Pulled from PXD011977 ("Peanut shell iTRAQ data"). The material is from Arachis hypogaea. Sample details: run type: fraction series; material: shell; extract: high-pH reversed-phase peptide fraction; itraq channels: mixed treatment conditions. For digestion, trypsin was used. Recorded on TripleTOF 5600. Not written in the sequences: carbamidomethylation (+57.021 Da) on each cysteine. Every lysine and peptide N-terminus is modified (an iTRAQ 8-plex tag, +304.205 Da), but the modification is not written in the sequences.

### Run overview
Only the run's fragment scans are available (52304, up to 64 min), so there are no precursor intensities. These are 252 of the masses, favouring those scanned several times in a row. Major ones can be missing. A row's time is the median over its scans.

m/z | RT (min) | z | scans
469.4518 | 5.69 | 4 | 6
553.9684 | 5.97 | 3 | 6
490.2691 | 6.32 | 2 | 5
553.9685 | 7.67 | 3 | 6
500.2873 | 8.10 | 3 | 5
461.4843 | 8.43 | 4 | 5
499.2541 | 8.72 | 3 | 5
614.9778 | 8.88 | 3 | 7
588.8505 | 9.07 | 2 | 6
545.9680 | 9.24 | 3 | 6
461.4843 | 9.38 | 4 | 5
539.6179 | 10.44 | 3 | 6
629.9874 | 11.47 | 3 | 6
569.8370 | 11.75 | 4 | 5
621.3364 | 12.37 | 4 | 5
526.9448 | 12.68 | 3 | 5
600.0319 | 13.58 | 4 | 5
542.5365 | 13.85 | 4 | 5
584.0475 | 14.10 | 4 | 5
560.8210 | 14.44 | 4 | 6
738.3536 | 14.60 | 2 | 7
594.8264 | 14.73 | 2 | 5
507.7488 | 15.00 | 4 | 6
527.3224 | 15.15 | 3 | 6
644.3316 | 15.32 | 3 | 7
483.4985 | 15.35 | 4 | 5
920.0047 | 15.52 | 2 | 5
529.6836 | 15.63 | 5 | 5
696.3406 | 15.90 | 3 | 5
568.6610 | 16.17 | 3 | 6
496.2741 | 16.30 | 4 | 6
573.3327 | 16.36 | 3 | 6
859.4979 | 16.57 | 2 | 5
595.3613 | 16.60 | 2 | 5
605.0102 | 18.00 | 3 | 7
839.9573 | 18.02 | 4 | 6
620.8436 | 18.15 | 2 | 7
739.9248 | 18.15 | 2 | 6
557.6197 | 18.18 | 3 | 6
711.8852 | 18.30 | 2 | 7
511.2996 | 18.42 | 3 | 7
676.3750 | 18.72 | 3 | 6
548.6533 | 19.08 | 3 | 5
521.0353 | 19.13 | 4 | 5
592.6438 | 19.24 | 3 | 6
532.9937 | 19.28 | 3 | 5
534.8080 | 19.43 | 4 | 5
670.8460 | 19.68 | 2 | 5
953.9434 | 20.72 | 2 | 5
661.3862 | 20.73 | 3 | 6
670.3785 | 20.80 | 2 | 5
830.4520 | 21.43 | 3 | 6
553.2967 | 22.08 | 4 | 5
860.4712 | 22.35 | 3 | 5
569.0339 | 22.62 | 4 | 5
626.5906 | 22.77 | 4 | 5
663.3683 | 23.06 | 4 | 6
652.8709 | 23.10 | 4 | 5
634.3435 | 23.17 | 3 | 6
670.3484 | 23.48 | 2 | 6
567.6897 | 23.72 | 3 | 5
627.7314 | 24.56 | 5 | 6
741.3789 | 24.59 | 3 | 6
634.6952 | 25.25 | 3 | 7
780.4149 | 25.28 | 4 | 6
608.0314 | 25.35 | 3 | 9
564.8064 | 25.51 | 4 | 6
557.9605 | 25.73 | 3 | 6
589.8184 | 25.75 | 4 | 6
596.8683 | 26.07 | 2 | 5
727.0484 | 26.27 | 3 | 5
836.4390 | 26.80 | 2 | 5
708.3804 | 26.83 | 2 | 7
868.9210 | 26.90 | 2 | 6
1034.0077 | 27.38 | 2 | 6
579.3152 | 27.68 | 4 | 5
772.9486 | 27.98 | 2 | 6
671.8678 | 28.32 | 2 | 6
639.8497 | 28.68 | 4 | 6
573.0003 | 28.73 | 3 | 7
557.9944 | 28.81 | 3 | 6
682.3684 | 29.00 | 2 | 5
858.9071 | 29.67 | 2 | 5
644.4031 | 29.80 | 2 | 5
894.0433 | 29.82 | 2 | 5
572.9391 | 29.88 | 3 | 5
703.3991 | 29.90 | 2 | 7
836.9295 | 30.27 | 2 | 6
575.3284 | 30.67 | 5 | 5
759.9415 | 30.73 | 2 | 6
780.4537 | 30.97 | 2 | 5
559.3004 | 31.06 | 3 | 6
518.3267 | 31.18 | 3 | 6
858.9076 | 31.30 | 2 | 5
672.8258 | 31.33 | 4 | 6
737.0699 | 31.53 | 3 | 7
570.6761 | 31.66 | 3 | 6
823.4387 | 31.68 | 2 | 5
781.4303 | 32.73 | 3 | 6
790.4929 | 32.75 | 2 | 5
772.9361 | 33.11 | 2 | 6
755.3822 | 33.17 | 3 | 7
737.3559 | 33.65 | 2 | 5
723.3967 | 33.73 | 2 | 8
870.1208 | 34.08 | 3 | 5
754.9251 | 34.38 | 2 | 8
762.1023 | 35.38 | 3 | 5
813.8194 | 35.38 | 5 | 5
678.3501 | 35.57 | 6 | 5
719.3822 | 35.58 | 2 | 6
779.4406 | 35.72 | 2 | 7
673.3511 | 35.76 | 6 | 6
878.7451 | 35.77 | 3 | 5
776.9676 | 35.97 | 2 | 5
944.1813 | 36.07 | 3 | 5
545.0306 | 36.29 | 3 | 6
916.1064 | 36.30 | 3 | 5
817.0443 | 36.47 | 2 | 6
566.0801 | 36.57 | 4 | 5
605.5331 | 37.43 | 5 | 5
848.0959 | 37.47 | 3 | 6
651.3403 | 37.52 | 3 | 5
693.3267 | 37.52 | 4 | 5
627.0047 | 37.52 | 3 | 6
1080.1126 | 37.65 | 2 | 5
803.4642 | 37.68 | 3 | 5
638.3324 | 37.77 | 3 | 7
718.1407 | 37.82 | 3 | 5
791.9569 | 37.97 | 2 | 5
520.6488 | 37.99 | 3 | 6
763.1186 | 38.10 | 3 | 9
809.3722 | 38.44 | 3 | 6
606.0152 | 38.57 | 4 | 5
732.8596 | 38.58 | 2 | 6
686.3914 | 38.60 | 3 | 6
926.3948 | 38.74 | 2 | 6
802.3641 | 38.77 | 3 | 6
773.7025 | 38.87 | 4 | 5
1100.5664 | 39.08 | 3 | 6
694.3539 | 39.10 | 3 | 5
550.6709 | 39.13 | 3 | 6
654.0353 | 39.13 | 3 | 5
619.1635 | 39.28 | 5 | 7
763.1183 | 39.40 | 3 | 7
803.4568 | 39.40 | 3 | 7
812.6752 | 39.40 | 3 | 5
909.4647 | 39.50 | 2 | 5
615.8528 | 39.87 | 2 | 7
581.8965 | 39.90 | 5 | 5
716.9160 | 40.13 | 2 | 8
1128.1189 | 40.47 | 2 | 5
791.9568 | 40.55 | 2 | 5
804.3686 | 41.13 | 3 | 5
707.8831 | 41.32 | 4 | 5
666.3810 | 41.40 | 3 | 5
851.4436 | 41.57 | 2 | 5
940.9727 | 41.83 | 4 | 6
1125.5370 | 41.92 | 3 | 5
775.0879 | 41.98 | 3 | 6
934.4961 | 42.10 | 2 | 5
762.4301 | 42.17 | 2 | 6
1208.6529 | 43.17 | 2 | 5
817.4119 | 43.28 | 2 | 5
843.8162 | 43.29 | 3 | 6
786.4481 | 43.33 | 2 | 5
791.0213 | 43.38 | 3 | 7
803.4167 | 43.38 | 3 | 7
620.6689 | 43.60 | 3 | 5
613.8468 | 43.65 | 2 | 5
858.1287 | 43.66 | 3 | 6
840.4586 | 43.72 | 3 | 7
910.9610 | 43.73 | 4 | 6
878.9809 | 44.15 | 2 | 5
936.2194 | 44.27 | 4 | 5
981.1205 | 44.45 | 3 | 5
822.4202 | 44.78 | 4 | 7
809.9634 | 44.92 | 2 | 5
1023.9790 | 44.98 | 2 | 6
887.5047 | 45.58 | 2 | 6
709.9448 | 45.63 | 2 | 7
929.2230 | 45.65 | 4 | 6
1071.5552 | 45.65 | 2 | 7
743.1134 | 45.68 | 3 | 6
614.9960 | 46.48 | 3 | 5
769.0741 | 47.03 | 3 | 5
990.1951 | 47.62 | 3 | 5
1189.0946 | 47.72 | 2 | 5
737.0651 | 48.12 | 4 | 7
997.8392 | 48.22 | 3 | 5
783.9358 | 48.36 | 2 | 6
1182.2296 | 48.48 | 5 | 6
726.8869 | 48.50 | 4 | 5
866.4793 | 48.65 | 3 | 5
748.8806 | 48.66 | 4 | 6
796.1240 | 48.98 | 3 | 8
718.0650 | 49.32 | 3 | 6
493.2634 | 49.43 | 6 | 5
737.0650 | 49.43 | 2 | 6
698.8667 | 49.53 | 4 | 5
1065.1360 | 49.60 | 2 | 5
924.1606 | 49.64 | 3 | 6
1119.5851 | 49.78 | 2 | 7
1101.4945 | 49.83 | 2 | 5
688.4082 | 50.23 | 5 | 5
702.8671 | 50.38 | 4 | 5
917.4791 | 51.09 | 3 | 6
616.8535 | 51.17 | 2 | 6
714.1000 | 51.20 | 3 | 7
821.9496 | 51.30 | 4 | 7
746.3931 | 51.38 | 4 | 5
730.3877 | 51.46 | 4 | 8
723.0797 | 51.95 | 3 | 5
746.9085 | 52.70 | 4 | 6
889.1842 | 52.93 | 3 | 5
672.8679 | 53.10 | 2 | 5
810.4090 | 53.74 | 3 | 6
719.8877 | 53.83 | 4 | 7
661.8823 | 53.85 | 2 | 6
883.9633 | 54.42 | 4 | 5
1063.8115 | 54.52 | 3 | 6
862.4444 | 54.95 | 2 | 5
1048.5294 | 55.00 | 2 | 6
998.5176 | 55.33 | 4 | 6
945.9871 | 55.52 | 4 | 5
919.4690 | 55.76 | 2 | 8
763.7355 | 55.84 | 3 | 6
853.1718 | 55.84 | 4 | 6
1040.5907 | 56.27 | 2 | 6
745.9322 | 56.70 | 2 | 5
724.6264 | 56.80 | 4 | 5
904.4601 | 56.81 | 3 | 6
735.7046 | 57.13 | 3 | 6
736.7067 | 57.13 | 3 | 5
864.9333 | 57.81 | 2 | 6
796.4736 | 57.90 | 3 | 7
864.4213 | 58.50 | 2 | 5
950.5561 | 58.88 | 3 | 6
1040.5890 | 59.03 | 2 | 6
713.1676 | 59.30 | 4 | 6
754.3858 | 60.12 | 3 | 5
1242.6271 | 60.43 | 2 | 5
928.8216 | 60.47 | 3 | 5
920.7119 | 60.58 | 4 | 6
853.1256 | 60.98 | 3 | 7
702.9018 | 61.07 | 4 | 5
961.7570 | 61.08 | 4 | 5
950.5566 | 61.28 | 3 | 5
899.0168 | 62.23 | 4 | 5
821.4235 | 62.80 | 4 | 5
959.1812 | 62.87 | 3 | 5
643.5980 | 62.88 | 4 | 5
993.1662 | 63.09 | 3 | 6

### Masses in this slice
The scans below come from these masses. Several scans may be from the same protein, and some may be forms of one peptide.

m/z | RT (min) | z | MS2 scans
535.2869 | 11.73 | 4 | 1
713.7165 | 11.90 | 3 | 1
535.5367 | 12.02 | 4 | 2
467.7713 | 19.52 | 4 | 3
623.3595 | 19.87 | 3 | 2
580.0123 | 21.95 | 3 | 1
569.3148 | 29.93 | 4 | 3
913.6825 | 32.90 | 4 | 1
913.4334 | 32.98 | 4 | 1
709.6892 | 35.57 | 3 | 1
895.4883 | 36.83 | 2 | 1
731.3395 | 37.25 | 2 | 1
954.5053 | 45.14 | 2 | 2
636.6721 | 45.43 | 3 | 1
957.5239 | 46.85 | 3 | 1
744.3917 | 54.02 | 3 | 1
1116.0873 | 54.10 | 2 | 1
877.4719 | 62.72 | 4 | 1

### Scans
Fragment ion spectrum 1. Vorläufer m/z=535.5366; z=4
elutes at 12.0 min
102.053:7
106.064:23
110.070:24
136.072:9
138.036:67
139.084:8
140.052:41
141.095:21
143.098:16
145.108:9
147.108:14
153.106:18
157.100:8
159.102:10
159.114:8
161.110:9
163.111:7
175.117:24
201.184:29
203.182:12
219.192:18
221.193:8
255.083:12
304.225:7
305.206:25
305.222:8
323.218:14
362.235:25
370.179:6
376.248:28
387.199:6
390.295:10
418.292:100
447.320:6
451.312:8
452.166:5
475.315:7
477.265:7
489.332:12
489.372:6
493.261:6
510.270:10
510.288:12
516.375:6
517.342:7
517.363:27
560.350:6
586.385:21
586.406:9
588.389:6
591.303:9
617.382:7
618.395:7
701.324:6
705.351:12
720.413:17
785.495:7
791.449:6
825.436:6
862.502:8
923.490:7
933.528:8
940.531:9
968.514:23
Labelled peaks: b1 (362.235) | y1 (175.117) | immonium H (110.070) | y6 (720.413) | b4 (705.351) | y4 (510.270) | b3 (591.303) | y8 (862.502) | y9 (933.528) | b2 (477.265) | y7 (791.449) | y4-NH3 (493.261)
Ranked matches:
#1 GN[+0.9840]NNVTTTVAAAPIPTHR (fair, 80%)
#2 GNN[+0.9840]NVTTTVAAAPIPTHR (speculative, 15%)
From: UDP-N-acetylglucosamine--dolichyl-phosphate N-acetylglucosaminephosphotransferase (Ahy_A03g015517, A0A445E0S2)

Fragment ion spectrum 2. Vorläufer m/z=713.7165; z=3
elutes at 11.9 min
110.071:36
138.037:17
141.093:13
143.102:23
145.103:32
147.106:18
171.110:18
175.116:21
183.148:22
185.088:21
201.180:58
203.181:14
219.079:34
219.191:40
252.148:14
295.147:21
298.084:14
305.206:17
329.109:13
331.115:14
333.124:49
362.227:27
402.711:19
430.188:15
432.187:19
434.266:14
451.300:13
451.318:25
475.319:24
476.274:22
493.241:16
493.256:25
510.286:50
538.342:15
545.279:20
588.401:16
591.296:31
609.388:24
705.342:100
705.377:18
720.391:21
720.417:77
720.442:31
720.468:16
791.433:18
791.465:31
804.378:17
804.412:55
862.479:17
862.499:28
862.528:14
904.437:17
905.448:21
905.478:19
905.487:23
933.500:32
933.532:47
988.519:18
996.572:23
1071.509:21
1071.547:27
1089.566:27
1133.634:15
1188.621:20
Labelled peaks: b4 (705.342) | y6 (720.417) | b5 (804.412) | y4 (510.286) | y9 (933.532) | immonium H (110.071) | b3 (591.296) | y7 (791.465) | y8 (862.499) | b8-H2O (1089.566) | b1 (362.227) | y4-NH3 (493.256) | b2 (476.274) | y2-NH3 (295.147) | y1 (175.116) | b9-H2O (1188.621) | b6 (905.478) | b7-H2O (988.519) | y11 (1133.634)
Ranked matches:
#1 GNN[+0.9840]NVTTTVAAAPIPTHR (good, 90%)
#2 GNNN[+0.9840]VTTTVAAAPIPTHR (speculative, 5%)
From: UDP-N-acetylglucosamine--dolichyl-phosphate N-acetylglucosaminephosphotransferase (Ahy_A03g015517, A0A445E0S2)

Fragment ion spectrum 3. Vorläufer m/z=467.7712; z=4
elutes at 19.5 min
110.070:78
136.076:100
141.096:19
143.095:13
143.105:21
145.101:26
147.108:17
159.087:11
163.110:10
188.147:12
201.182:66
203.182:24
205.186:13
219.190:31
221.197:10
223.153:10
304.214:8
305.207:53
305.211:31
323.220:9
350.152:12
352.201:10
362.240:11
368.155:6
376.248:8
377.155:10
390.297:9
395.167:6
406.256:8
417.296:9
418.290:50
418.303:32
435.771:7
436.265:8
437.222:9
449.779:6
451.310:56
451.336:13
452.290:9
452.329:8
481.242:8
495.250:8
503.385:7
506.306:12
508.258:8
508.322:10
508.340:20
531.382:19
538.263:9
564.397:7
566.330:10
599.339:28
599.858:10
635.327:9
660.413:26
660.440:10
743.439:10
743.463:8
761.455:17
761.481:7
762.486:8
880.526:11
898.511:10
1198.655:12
Labelled peaks: immonium Y (136.076) | immonium H (110.070) | y1 (451.310) | b1 (418.303) | cleaved tag (305.211) | b8(2+) (599.339) | b3 (660.413) | y2 (508.340) | b2 (531.382) | b6(2+) (506.306) | b5-H2O (880.526) | a1 (390.297) | b4-H2O (743.463) | int(IETH) (481.242) | a2 (503.385) | b4 (761.481) | int(ETH) (368.155)
Ranked matches:
#1 LIETHIADYGK (firm, 99%)
From: Pre-mRNA-processing factor 19 (Ahy_B02g059455, A0A445AGV9)

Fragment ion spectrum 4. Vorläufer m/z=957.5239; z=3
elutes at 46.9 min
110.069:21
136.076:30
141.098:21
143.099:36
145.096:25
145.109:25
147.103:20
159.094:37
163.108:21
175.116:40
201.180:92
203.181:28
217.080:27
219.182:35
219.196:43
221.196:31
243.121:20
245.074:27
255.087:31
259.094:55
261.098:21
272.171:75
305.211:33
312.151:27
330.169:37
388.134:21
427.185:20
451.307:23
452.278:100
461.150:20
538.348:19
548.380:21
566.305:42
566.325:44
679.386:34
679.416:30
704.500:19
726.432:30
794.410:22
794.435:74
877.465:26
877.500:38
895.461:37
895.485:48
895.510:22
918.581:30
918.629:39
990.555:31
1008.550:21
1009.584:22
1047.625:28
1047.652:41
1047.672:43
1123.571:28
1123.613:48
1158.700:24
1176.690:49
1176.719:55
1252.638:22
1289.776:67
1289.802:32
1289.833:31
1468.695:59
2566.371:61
Labelled peaks: b1 (452.278) | y2 (272.171) | b4 (794.435) | y8 (1289.776) | b10 (1468.695) | y7 (1176.690) | b7 (1123.613) | b5 (895.485) | b2 (566.325) | y6 (1047.652) | y1 (175.116) | int(LDT) (330.169) | cleaved tag (305.211) | b6-H2O (990.555) | b3 (679.416) | b5-H2O (877.465) | y7-H2O (1158.700) | b8 (1252.638) | b6 (1008.550) | int(DETD) (461.150)
Ranked matches:
#1 FNLDTIDETDILEETLKPR (firm, 99%)
From: DUF1350 domain-containing protein (Ahy_A06g030629, A0A445CX02)

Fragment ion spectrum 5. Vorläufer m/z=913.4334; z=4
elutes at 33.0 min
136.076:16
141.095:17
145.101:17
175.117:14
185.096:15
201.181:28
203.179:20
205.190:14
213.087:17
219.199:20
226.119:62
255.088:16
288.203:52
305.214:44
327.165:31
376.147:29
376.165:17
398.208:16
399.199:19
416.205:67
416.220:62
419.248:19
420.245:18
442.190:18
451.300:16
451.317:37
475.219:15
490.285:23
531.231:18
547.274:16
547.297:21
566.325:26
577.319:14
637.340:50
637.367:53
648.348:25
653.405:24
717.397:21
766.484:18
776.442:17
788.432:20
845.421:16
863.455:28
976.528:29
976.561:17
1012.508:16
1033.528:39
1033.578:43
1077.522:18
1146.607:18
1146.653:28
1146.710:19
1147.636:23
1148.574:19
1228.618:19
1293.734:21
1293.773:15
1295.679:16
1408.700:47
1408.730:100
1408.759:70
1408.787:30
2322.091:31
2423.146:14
Labelled peaks: b3 (637.367) | y2 (288.203) | cleaved tag (305.214) | y22 (2322.091) | b2 (566.325) | y7 (717.397) | y8 (788.432) | b1 (419.248) | y5 (547.274) | y13 (1295.679) | immonium Y (136.076) | b6 (1012.508) | y1 (175.117) | y23 (2423.146)
Ranked matches:
#1 NFAPYDSETPTNSVEFDHSGSYLAVAGSDIR (good, 90%)
From: Pre-mRNA-processing factor 19 (Ahy_B02g059455, A0A445AGV9)

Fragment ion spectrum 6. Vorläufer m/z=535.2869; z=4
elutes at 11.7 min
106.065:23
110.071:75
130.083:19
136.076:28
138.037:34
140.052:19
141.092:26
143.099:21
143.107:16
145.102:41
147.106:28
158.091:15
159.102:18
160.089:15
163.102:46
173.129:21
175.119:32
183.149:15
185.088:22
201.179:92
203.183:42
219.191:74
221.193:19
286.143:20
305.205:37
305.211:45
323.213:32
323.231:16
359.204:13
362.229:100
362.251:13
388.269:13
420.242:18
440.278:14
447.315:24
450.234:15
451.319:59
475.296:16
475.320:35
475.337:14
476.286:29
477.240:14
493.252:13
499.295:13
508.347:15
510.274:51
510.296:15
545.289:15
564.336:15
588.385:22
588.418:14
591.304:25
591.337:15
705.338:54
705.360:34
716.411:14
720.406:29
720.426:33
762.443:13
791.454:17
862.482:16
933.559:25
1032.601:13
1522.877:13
Labelled peaks: b1 (362.229) | immonium H (110.071) | y4 (510.274) | cleaved tag (305.211) | y1 (175.119) | b2 (476.286) | y6 (720.406) | y7 (791.454) | y8 (862.482) | y1-NH3 (158.091) | y4-NH3 (493.252) | y10 (1032.601)
Ranked matches:
#1 GNNNVTTTVAAAPIPTHR (tentative, 40%)
From: UDP-N-acetylglucosamine--dolichyl-phosphate N-acetylglucosaminephosphotransferase (Ahy_A03g015517, A0A445E0S2), if the peptide is right

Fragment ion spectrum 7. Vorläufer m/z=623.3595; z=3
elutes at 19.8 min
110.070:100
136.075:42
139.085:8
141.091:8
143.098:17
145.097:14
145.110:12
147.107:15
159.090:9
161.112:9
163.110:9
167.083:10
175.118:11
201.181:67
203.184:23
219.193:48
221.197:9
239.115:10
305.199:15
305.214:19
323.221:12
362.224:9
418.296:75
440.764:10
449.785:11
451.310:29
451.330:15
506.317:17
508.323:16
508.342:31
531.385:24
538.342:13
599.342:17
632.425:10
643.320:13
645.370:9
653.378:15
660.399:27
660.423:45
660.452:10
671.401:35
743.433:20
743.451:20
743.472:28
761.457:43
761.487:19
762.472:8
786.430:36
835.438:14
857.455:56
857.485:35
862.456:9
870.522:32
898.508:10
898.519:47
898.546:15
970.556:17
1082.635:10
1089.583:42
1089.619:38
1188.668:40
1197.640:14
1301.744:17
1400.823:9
The same neutral mass as scan 3, at another charge and at about the same time. The peaks in common include that scan's b1, b2, b3, b6(2+), b8(2+), y1 and y2.
Labelled peaks: immonium H (110.070) | b1 (418.296) | y5 (857.455) | b5 (898.519) | b3 (660.423) | b4 (761.457) | y7-H2O (1089.583) | immonium Y (136.075) | y4 (786.430) | y3 (671.401) | y2 (508.342) | y1 (451.310) | b2 (531.385) | b4-H2O (743.451) | cleaved tag (305.214) | b6(2+) (506.317) | y6 (970.556) | b8(2+) (599.342) | b5-H2O(2+) (440.764) | int(TH) (239.115) | b7 (1082.635) | a3 (632.425)
Ranked matches:
#1 LIETHIADYGK (firm, 99%)
From: Pre-mRNA-processing factor 19 (Ahy_B02g059455, A0A445AGV9)

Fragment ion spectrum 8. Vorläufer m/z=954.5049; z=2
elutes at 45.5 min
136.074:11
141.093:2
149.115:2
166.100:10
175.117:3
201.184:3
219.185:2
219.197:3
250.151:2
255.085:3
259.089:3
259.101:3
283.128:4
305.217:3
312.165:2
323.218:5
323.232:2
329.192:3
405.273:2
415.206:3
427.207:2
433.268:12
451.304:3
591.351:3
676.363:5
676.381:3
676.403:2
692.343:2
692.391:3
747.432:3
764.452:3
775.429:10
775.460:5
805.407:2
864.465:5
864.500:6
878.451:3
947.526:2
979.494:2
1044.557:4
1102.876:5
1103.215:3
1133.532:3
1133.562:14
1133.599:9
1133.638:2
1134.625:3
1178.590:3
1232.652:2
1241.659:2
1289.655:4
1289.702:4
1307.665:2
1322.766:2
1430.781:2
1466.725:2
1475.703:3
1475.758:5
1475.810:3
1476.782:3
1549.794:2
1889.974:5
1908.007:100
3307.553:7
Labelled peaks: y11 (1133.562) | b1 (433.268) | b4 (775.429) | y8 (864.465) | b3 (676.363) | y13 (1289.655) | a2 (591.351) | y1 (175.117) | y3 (329.192) | a1 (405.273) | y9 (979.494) | y3-NH3 (312.165) | y12 (1232.652) | b11 (1466.725)
Ranked matches:
#1 QWGVPGDFFGALPGR (firm, 99%)
From: Peroxiredoxin Q, chloroplastic (Ahy_B04g068891, A0A444ZAX2)

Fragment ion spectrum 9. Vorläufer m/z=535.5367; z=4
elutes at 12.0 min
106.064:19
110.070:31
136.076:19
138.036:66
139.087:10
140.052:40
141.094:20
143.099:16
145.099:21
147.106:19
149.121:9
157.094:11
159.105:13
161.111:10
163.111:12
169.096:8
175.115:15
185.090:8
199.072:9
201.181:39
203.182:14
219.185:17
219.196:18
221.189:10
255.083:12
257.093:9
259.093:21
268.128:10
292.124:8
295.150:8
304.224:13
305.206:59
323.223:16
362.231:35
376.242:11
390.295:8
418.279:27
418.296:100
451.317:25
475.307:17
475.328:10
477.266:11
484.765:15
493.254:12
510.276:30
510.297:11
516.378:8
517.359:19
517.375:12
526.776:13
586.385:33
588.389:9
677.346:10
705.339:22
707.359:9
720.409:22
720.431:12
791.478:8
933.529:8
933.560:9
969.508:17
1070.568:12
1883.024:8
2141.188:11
Labelled peaks: b1 (362.231) | immonium H (110.070) | y4 (510.276) | b4 (705.339) | y6 (720.409) | y1 (175.115) | y4-NH3 (493.254) | b2 (477.266) | a4 (677.346) | y9 (933.529) | y2-NH3 (295.150)
Ranked matches:
#1 GN[+0.9840]NNVTTTVAAAPIPTHR (speculative, 35%)
#2 GNNN[+0.9840]VTTTVAAAPIPTHR (speculative, 15%)
#3 GNN[+0.9840]NVTTTVAAAPIPTHR (speculative, 5%)
From: UDP-N-acetylglucosamine--dolichyl-phosphate N-acetylglucosaminephosphotransferase (Ahy_A03g015517, A0A445E0S2), if the peptide is right

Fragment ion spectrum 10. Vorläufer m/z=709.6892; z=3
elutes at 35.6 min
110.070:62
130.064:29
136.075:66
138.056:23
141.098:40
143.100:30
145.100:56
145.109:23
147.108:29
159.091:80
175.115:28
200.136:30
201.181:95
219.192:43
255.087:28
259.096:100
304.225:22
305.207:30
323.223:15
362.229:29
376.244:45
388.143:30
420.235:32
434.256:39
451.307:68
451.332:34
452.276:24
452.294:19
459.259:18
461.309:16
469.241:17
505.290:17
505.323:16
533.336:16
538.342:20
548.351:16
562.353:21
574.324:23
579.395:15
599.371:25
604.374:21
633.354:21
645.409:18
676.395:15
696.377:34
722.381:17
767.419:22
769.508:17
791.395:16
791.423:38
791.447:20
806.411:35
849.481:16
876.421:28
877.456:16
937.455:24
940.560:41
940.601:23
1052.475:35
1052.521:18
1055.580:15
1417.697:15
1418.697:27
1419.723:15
Labelled peaks: immonium W (159.091) | b1 (376.244) | b5 (791.423) | y6 (806.411) | y14(2+) (876.421) | y7 (937.455) | y7(2+) (469.241) | b4 (676.395) | b10-NH3 (1417.697)
Ranked matches:
#1 ATAQDWVNMINEFQR (good, 90%)
From: Beta-glucosidase (Ahy_A04g020854, A0A445DIN3)

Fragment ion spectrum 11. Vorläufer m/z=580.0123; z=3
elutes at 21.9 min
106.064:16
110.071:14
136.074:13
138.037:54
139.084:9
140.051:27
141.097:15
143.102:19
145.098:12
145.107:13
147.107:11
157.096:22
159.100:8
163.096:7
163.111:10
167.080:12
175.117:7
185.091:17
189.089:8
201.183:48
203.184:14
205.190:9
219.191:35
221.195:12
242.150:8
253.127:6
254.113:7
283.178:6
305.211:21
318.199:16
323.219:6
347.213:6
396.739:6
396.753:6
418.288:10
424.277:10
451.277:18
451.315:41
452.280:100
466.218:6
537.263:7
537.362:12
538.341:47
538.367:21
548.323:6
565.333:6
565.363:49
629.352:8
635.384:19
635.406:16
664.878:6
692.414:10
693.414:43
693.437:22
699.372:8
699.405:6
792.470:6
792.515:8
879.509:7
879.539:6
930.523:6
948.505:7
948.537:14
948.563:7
Labelled peaks: b1 (452.280) | b2 (565.363) | y1 (451.315) | cleaved tag (305.211) | immonium H (110.071) | a2 (537.362) | b6 (879.539) | y6 (930.523)
Ranked matches:
#1 FLATAAHDGVK (good, 95%)
From: Pre-mRNA-processing factor 19 (Ahy_B02g059455, A0A445AGV9)

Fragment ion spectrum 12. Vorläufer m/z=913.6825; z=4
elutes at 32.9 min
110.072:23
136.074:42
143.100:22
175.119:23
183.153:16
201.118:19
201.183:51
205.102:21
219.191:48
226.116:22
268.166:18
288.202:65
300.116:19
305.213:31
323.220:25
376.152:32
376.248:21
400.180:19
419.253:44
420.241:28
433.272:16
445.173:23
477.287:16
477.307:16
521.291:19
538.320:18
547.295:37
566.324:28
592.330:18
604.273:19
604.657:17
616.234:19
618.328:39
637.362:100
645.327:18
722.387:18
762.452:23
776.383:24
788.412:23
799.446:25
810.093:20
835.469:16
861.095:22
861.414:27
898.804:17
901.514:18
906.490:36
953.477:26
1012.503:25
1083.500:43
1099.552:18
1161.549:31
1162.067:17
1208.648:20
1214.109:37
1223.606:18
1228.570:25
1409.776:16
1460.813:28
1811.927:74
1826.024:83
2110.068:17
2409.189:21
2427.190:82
Labelled peaks: b3 (637.362) | y2 (288.202) | b1 (419.253) | immonium Y (136.074) | y6 (618.328) | int(PYD) (376.152) | y22(2+) (1161.549) | cleaved tag (305.213) | b2 (566.324) | b8 (1228.570) | b6 (1012.503) | y1 (175.119) | immonium H (110.072) | y8 (788.412) | y12 (1208.648) | int(PTNS) (400.180) | a2 (538.320) | y9 (901.514) | b7 (1099.552)
Ranked matches:
#1 NFAPYDSETPTNSVEFDHSGSYLAVAGSDIR with an M+1 precursor (good, 85%)
From: Pre-mRNA-processing factor 19 (Ahy_B02g059455, A0A445AGV9)

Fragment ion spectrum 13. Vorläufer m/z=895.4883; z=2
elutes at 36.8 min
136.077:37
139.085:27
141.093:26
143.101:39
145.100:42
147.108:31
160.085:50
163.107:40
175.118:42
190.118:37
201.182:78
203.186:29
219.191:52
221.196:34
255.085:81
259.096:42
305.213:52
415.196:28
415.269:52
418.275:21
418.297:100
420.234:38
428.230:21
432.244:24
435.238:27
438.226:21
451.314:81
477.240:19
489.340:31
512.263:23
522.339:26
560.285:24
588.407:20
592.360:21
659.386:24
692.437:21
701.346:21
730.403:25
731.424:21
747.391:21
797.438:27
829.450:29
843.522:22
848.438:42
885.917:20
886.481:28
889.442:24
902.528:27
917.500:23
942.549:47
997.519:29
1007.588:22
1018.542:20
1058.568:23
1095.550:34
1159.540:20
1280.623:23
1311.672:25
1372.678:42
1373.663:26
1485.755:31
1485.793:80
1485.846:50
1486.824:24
Labelled peaks: b1 (418.297) | cleaved tag (305.213) | y8 (942.549) | y12 (1372.678) | b5 (848.438) | y1 (175.118) | parent-H2O(2+) (886.481) | y3 (432.244) | y4 (560.285) | b7 (1018.542)
Ranked matches:
#1 LGEEDIGLVQWAR (firm, 99%)
From: Protein kinase domain-containing protein (Ahy_A09g041634, A0A445BDC4)

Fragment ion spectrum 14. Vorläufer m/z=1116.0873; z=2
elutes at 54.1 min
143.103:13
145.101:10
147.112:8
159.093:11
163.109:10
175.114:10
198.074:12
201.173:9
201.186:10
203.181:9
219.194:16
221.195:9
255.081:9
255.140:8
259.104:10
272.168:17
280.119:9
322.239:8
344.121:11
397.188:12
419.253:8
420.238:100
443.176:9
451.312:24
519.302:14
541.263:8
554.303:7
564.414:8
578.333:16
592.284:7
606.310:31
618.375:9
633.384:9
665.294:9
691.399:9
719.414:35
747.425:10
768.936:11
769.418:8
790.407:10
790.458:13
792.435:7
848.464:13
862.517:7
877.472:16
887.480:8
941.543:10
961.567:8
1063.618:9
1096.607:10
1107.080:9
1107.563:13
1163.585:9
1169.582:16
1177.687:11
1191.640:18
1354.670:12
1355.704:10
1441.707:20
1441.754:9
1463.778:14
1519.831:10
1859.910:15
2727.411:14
Labelled peaks: b1 (420.238) | b3 (719.414) | b2 (606.310) | y10 (1191.640) | y2 (272.168) | b5 (877.472) | b7 (1169.582) | a2 (578.333) | y7 (848.464) | parent-NH3(2+) (1107.563) | immonium W (159.093) | y6 (747.425) | a3 (691.399) | y12 (1441.754) | y5 (633.384) | parent-H2O(2+) (1107.080)
Ranked matches:
#1 DWLASYETLTNYVVPR (firm, 99%)
From: V-type proton ATPase subunit C (Ahy_B06g084560, A0A444YS81)

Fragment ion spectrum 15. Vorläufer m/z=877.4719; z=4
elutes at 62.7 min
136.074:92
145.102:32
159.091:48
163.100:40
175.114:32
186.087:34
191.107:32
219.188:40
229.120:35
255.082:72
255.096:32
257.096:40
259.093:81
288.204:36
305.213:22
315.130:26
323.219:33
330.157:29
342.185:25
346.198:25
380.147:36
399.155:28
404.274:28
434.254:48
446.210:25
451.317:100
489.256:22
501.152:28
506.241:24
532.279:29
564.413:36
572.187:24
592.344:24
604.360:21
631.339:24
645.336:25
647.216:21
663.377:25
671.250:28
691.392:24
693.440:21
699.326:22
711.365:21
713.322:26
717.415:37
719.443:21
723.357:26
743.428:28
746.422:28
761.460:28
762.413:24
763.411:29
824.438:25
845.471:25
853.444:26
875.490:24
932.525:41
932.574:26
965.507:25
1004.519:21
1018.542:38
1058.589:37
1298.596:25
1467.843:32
Labelled peaks: no assignments
Ranked matches: unassigned

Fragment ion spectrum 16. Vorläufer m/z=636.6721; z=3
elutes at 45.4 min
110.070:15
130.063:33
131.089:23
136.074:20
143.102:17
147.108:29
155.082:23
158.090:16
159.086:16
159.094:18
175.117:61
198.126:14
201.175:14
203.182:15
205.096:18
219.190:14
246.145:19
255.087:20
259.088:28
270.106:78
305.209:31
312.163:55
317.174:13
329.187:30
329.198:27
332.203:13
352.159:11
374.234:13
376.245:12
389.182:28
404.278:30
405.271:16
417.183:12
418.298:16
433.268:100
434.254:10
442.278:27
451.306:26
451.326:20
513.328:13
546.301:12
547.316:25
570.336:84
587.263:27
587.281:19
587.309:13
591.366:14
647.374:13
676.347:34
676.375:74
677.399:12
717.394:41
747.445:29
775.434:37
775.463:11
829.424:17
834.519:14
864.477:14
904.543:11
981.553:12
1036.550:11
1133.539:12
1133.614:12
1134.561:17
Same neutral mass as scan 8, at another charge and at about the same time. Recurring here: that scan's b1, b3, b4, y1, y3 and y8.
Labelled peaks: b1 (433.268) | y6 (570.336) | b3 (676.375) | y1 (175.117) | y3-NH3 (312.163) | y7 (717.394) | b4 (775.434) | a4 (747.445) | y4 (442.278) | y3 (329.198) | immonium W (159.094) | a1 (405.271) | y1-NH3 (158.090) | a2 (591.366) | y8 (864.477)
Ranked matches:
#1 QWGVPGDFFGALPGR (firm, 99%)
From: Peroxiredoxin Q, chloroplastic (Ahy_B04g068891, A0A444ZAX2)

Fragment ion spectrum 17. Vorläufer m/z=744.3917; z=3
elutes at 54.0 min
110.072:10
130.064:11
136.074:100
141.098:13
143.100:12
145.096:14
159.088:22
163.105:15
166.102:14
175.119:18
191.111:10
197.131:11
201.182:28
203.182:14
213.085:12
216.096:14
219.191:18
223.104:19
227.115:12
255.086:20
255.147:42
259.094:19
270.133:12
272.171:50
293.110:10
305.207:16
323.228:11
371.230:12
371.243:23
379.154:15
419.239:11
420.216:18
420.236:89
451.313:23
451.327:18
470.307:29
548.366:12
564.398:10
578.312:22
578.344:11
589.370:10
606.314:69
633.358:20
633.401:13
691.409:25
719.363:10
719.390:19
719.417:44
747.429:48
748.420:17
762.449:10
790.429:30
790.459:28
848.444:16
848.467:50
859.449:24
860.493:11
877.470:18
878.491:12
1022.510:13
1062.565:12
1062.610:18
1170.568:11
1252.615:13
The same neutral mass as scan 14, at another charge and at about the same time. Recurring here: that scan's b1, b2, b5, y2, y6 and y7.
Labelled peaks: immonium Y (136.074) | b1 (420.236) | b2 (606.314) | y2 (272.171) | y7 (848.467) | y6 (747.429) | y2-NH3 (255.147) | b4 (790.429) | y4 (470.307) | a3 (691.409) | b5-H2O (859.449) | y3 (371.243) | b3 (719.390) | y9 (1062.610) | b5 (877.470) | y1 (175.119) | int(TN) (216.096) | b8-H2O (1252.615) | b6-H2O (1022.510) | a4 (762.449)
Ranked matches:
#1 DWLASYETLTNYVVPR (firm, 99%)
From: V-type proton ATPase subunit C (Ahy_B06g084560, A0A444YS81)

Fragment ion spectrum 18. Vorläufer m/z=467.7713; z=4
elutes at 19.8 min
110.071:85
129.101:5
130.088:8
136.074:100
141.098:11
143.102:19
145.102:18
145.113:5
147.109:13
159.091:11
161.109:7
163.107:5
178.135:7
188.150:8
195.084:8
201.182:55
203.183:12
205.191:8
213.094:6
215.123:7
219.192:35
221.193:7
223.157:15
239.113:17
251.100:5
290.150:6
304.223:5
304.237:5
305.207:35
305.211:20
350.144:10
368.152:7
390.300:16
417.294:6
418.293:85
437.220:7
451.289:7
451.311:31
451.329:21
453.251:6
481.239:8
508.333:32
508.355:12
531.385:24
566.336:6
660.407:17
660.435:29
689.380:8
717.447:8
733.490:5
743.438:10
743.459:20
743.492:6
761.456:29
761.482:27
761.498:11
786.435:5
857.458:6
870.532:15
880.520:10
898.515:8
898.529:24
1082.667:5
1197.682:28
The same precursor as scan 3 and at about the same time. Recurring here: scan 3's b1, b2, b4, y1 and y2.
Labelled peaks: immonium Y (136.074) | b1 (418.293) | immonium H (110.071) | y2 (508.333) | y1 (451.311) | b3 (660.435) | b8 (1197.682) | b4 (761.482) | b5 (898.529) | b2 (531.385) | cleaved tag (305.211) | b4-H2O (743.459) | int(TH) (239.113) | a1 (390.300) | b5-H2O (880.520) | int(IETH) (481.239) | y5 (857.458) | b7 (1082.667) | y4 (786.435)
Ranked matches:
#1 LIETHIADYGK (firm, 99%)
From: Pre-mRNA-processing factor 19 (Ahy_B02g059455, A0A445AGV9)

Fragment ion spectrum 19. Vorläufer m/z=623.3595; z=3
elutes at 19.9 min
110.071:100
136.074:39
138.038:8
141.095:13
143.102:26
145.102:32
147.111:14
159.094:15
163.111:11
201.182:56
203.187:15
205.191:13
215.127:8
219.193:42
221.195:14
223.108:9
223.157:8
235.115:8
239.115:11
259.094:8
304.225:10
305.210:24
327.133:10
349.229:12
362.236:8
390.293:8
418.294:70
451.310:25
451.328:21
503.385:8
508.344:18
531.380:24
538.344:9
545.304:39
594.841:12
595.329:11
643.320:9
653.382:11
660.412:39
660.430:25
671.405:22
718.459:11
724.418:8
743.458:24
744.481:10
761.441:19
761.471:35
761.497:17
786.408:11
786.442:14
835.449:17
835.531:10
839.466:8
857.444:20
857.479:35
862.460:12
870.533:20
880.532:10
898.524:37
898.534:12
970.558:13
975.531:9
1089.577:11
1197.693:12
Same precursor as scan 7 and at about the same time. Shared peaks include that scan's b3, b4, b5, y1, y2, y3, y4 and y6.
Labelled peaks: immonium H (110.071) | b1 (418.294) | immonium Y (136.074) | y7-H2O(2+) (545.304) | b4 (761.471) | y5 (857.479) | b3 (660.430) | y1 (451.310) | b2 (531.380) | b4-H2O (743.458) | y3 (671.405) | y2 (508.344) | y4 (786.442) | y6 (970.558) | b8 (1197.693) | b5 (898.534) | int(TH) (239.115) | b5-H2O (880.532) | a2 (503.385) | y5-H2O (839.466)
Ranked matches:
#1 LIETHIADYGK (firm, 99%)
From: Pre-mRNA-processing factor 19 (Ahy_B02g059455, A0A445AGV9)

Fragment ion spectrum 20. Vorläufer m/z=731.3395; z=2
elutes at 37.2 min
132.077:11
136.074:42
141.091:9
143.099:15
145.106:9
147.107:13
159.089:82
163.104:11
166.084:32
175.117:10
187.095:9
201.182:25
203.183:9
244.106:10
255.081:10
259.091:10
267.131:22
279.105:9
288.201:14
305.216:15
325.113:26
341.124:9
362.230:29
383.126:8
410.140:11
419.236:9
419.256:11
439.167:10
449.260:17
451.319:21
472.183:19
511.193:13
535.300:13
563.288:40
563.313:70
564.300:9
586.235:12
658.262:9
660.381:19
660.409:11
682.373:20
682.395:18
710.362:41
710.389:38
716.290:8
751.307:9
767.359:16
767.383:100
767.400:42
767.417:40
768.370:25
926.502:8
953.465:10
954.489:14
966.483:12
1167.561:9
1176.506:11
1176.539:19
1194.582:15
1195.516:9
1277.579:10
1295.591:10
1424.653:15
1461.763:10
Labelled peaks: no assignments
Ranked matches: none found

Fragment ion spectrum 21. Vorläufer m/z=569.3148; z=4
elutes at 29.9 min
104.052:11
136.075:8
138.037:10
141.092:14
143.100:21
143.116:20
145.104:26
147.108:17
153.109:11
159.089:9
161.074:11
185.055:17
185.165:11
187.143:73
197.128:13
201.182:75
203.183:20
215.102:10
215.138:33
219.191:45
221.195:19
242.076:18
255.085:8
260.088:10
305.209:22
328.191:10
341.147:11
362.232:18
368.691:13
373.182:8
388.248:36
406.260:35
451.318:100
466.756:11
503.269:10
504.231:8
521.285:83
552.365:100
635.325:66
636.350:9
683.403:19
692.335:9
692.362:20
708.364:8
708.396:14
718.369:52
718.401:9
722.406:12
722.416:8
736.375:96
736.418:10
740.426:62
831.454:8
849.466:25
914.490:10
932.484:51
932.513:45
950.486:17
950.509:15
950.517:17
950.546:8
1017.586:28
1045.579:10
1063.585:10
Labelled peaks: no assignments
Ranked matches: none found

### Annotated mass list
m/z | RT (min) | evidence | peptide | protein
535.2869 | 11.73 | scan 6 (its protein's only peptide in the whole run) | GNNNVTTTVAAAPIPTHR (only a guess) | UDP-N-acetylglucosamine--dolichyl-phosphate N-acetylglucosaminephosphotransferase (A0A445E0S2), if the peptide is right (rests on one peptide)
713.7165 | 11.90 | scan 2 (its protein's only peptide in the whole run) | GNN[+0.9840]NVTTTVAAAPIPTHR (site uncertain) | UDP-N-acetylglucosamine--dolichyl-phosphate N-acetylglucosaminephosphotransferase (A0A445E0S2) (rests on one peptide)
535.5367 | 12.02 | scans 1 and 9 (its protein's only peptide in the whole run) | GN[+0.9840]NNVTTTVAAAPIPTHR (site uncertain) | UDP-N-acetylglucosamine--dolichyl-phosphate N-acetylglucosaminephosphotransferase (A0A445E0S2) (rests on one peptide)
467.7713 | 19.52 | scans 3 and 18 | LIETHIADYGK | Pre-mRNA-processing factor 19 (A0A445AGV9)
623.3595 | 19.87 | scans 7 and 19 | LIETHIADYGK | Pre-mRNA-processing factor 19 (A0A445AGV9)
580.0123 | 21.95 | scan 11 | FLATAAHDGVK | Pre-mRNA-processing factor 19 (A0A445AGV9)
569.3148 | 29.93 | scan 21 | unlabelled | -
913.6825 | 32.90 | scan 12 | NFAPYDSETPTNSVEFDHSGSYLAVAGSDIR with an M+1 precursor | Pre-mRNA-processing factor 19 (A0A445AGV9)
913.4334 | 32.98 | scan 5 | NFAPYDSETPTNSVEFDHSGSYLAVAGSDIR | Pre-mRNA-processing factor 19 (A0A445AGV9)
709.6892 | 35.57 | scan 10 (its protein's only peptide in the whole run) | ATAQDWVNMINEFQR | Beta-glucosidase (A0A445DIN3) (rests on one peptide)
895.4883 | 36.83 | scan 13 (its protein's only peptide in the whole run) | LGEEDIGLVQWAR | Protein kinase domain-containing protein (A0A445BDC4) (rests on one peptide)
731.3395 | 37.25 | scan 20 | unlabelled | -
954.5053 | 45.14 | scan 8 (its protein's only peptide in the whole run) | QWGVPGDFFGALPGR | Peroxiredoxin Q, chloroplastic (A0A444ZAX2) (rests on one peptide)
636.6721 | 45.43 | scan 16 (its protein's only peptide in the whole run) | QWGVPGDFFGALPGR | Peroxiredoxin Q, chloroplastic (A0A444ZAX2) (rests on one peptide)
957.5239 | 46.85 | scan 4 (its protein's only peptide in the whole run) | FNLDTIDETDILEETLKPR | DUF1350 domain-containing protein (A0A445CX02) (rests on one peptide)
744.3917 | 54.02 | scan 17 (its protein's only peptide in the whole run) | DWLASYETLTNYVVPR | V-type proton ATPase subunit C (A0A444YS81) (rests on one peptide)
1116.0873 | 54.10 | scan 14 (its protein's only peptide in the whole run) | DWLASYETLTNYVVPR | V-type proton ATPase subunit C (A0A444YS81) (rests on one peptide)
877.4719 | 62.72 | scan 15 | unlabelled | -

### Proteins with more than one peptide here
- Scans 3, 5, 7, 11, 12, 18 and 19: 3 peptides of Pre-mRNA-processing factor 19 (Ahy_B02g059455, A0A445AGV9). These scans cover residues 27-37, 411-421 and 433-463 of its 524 residues.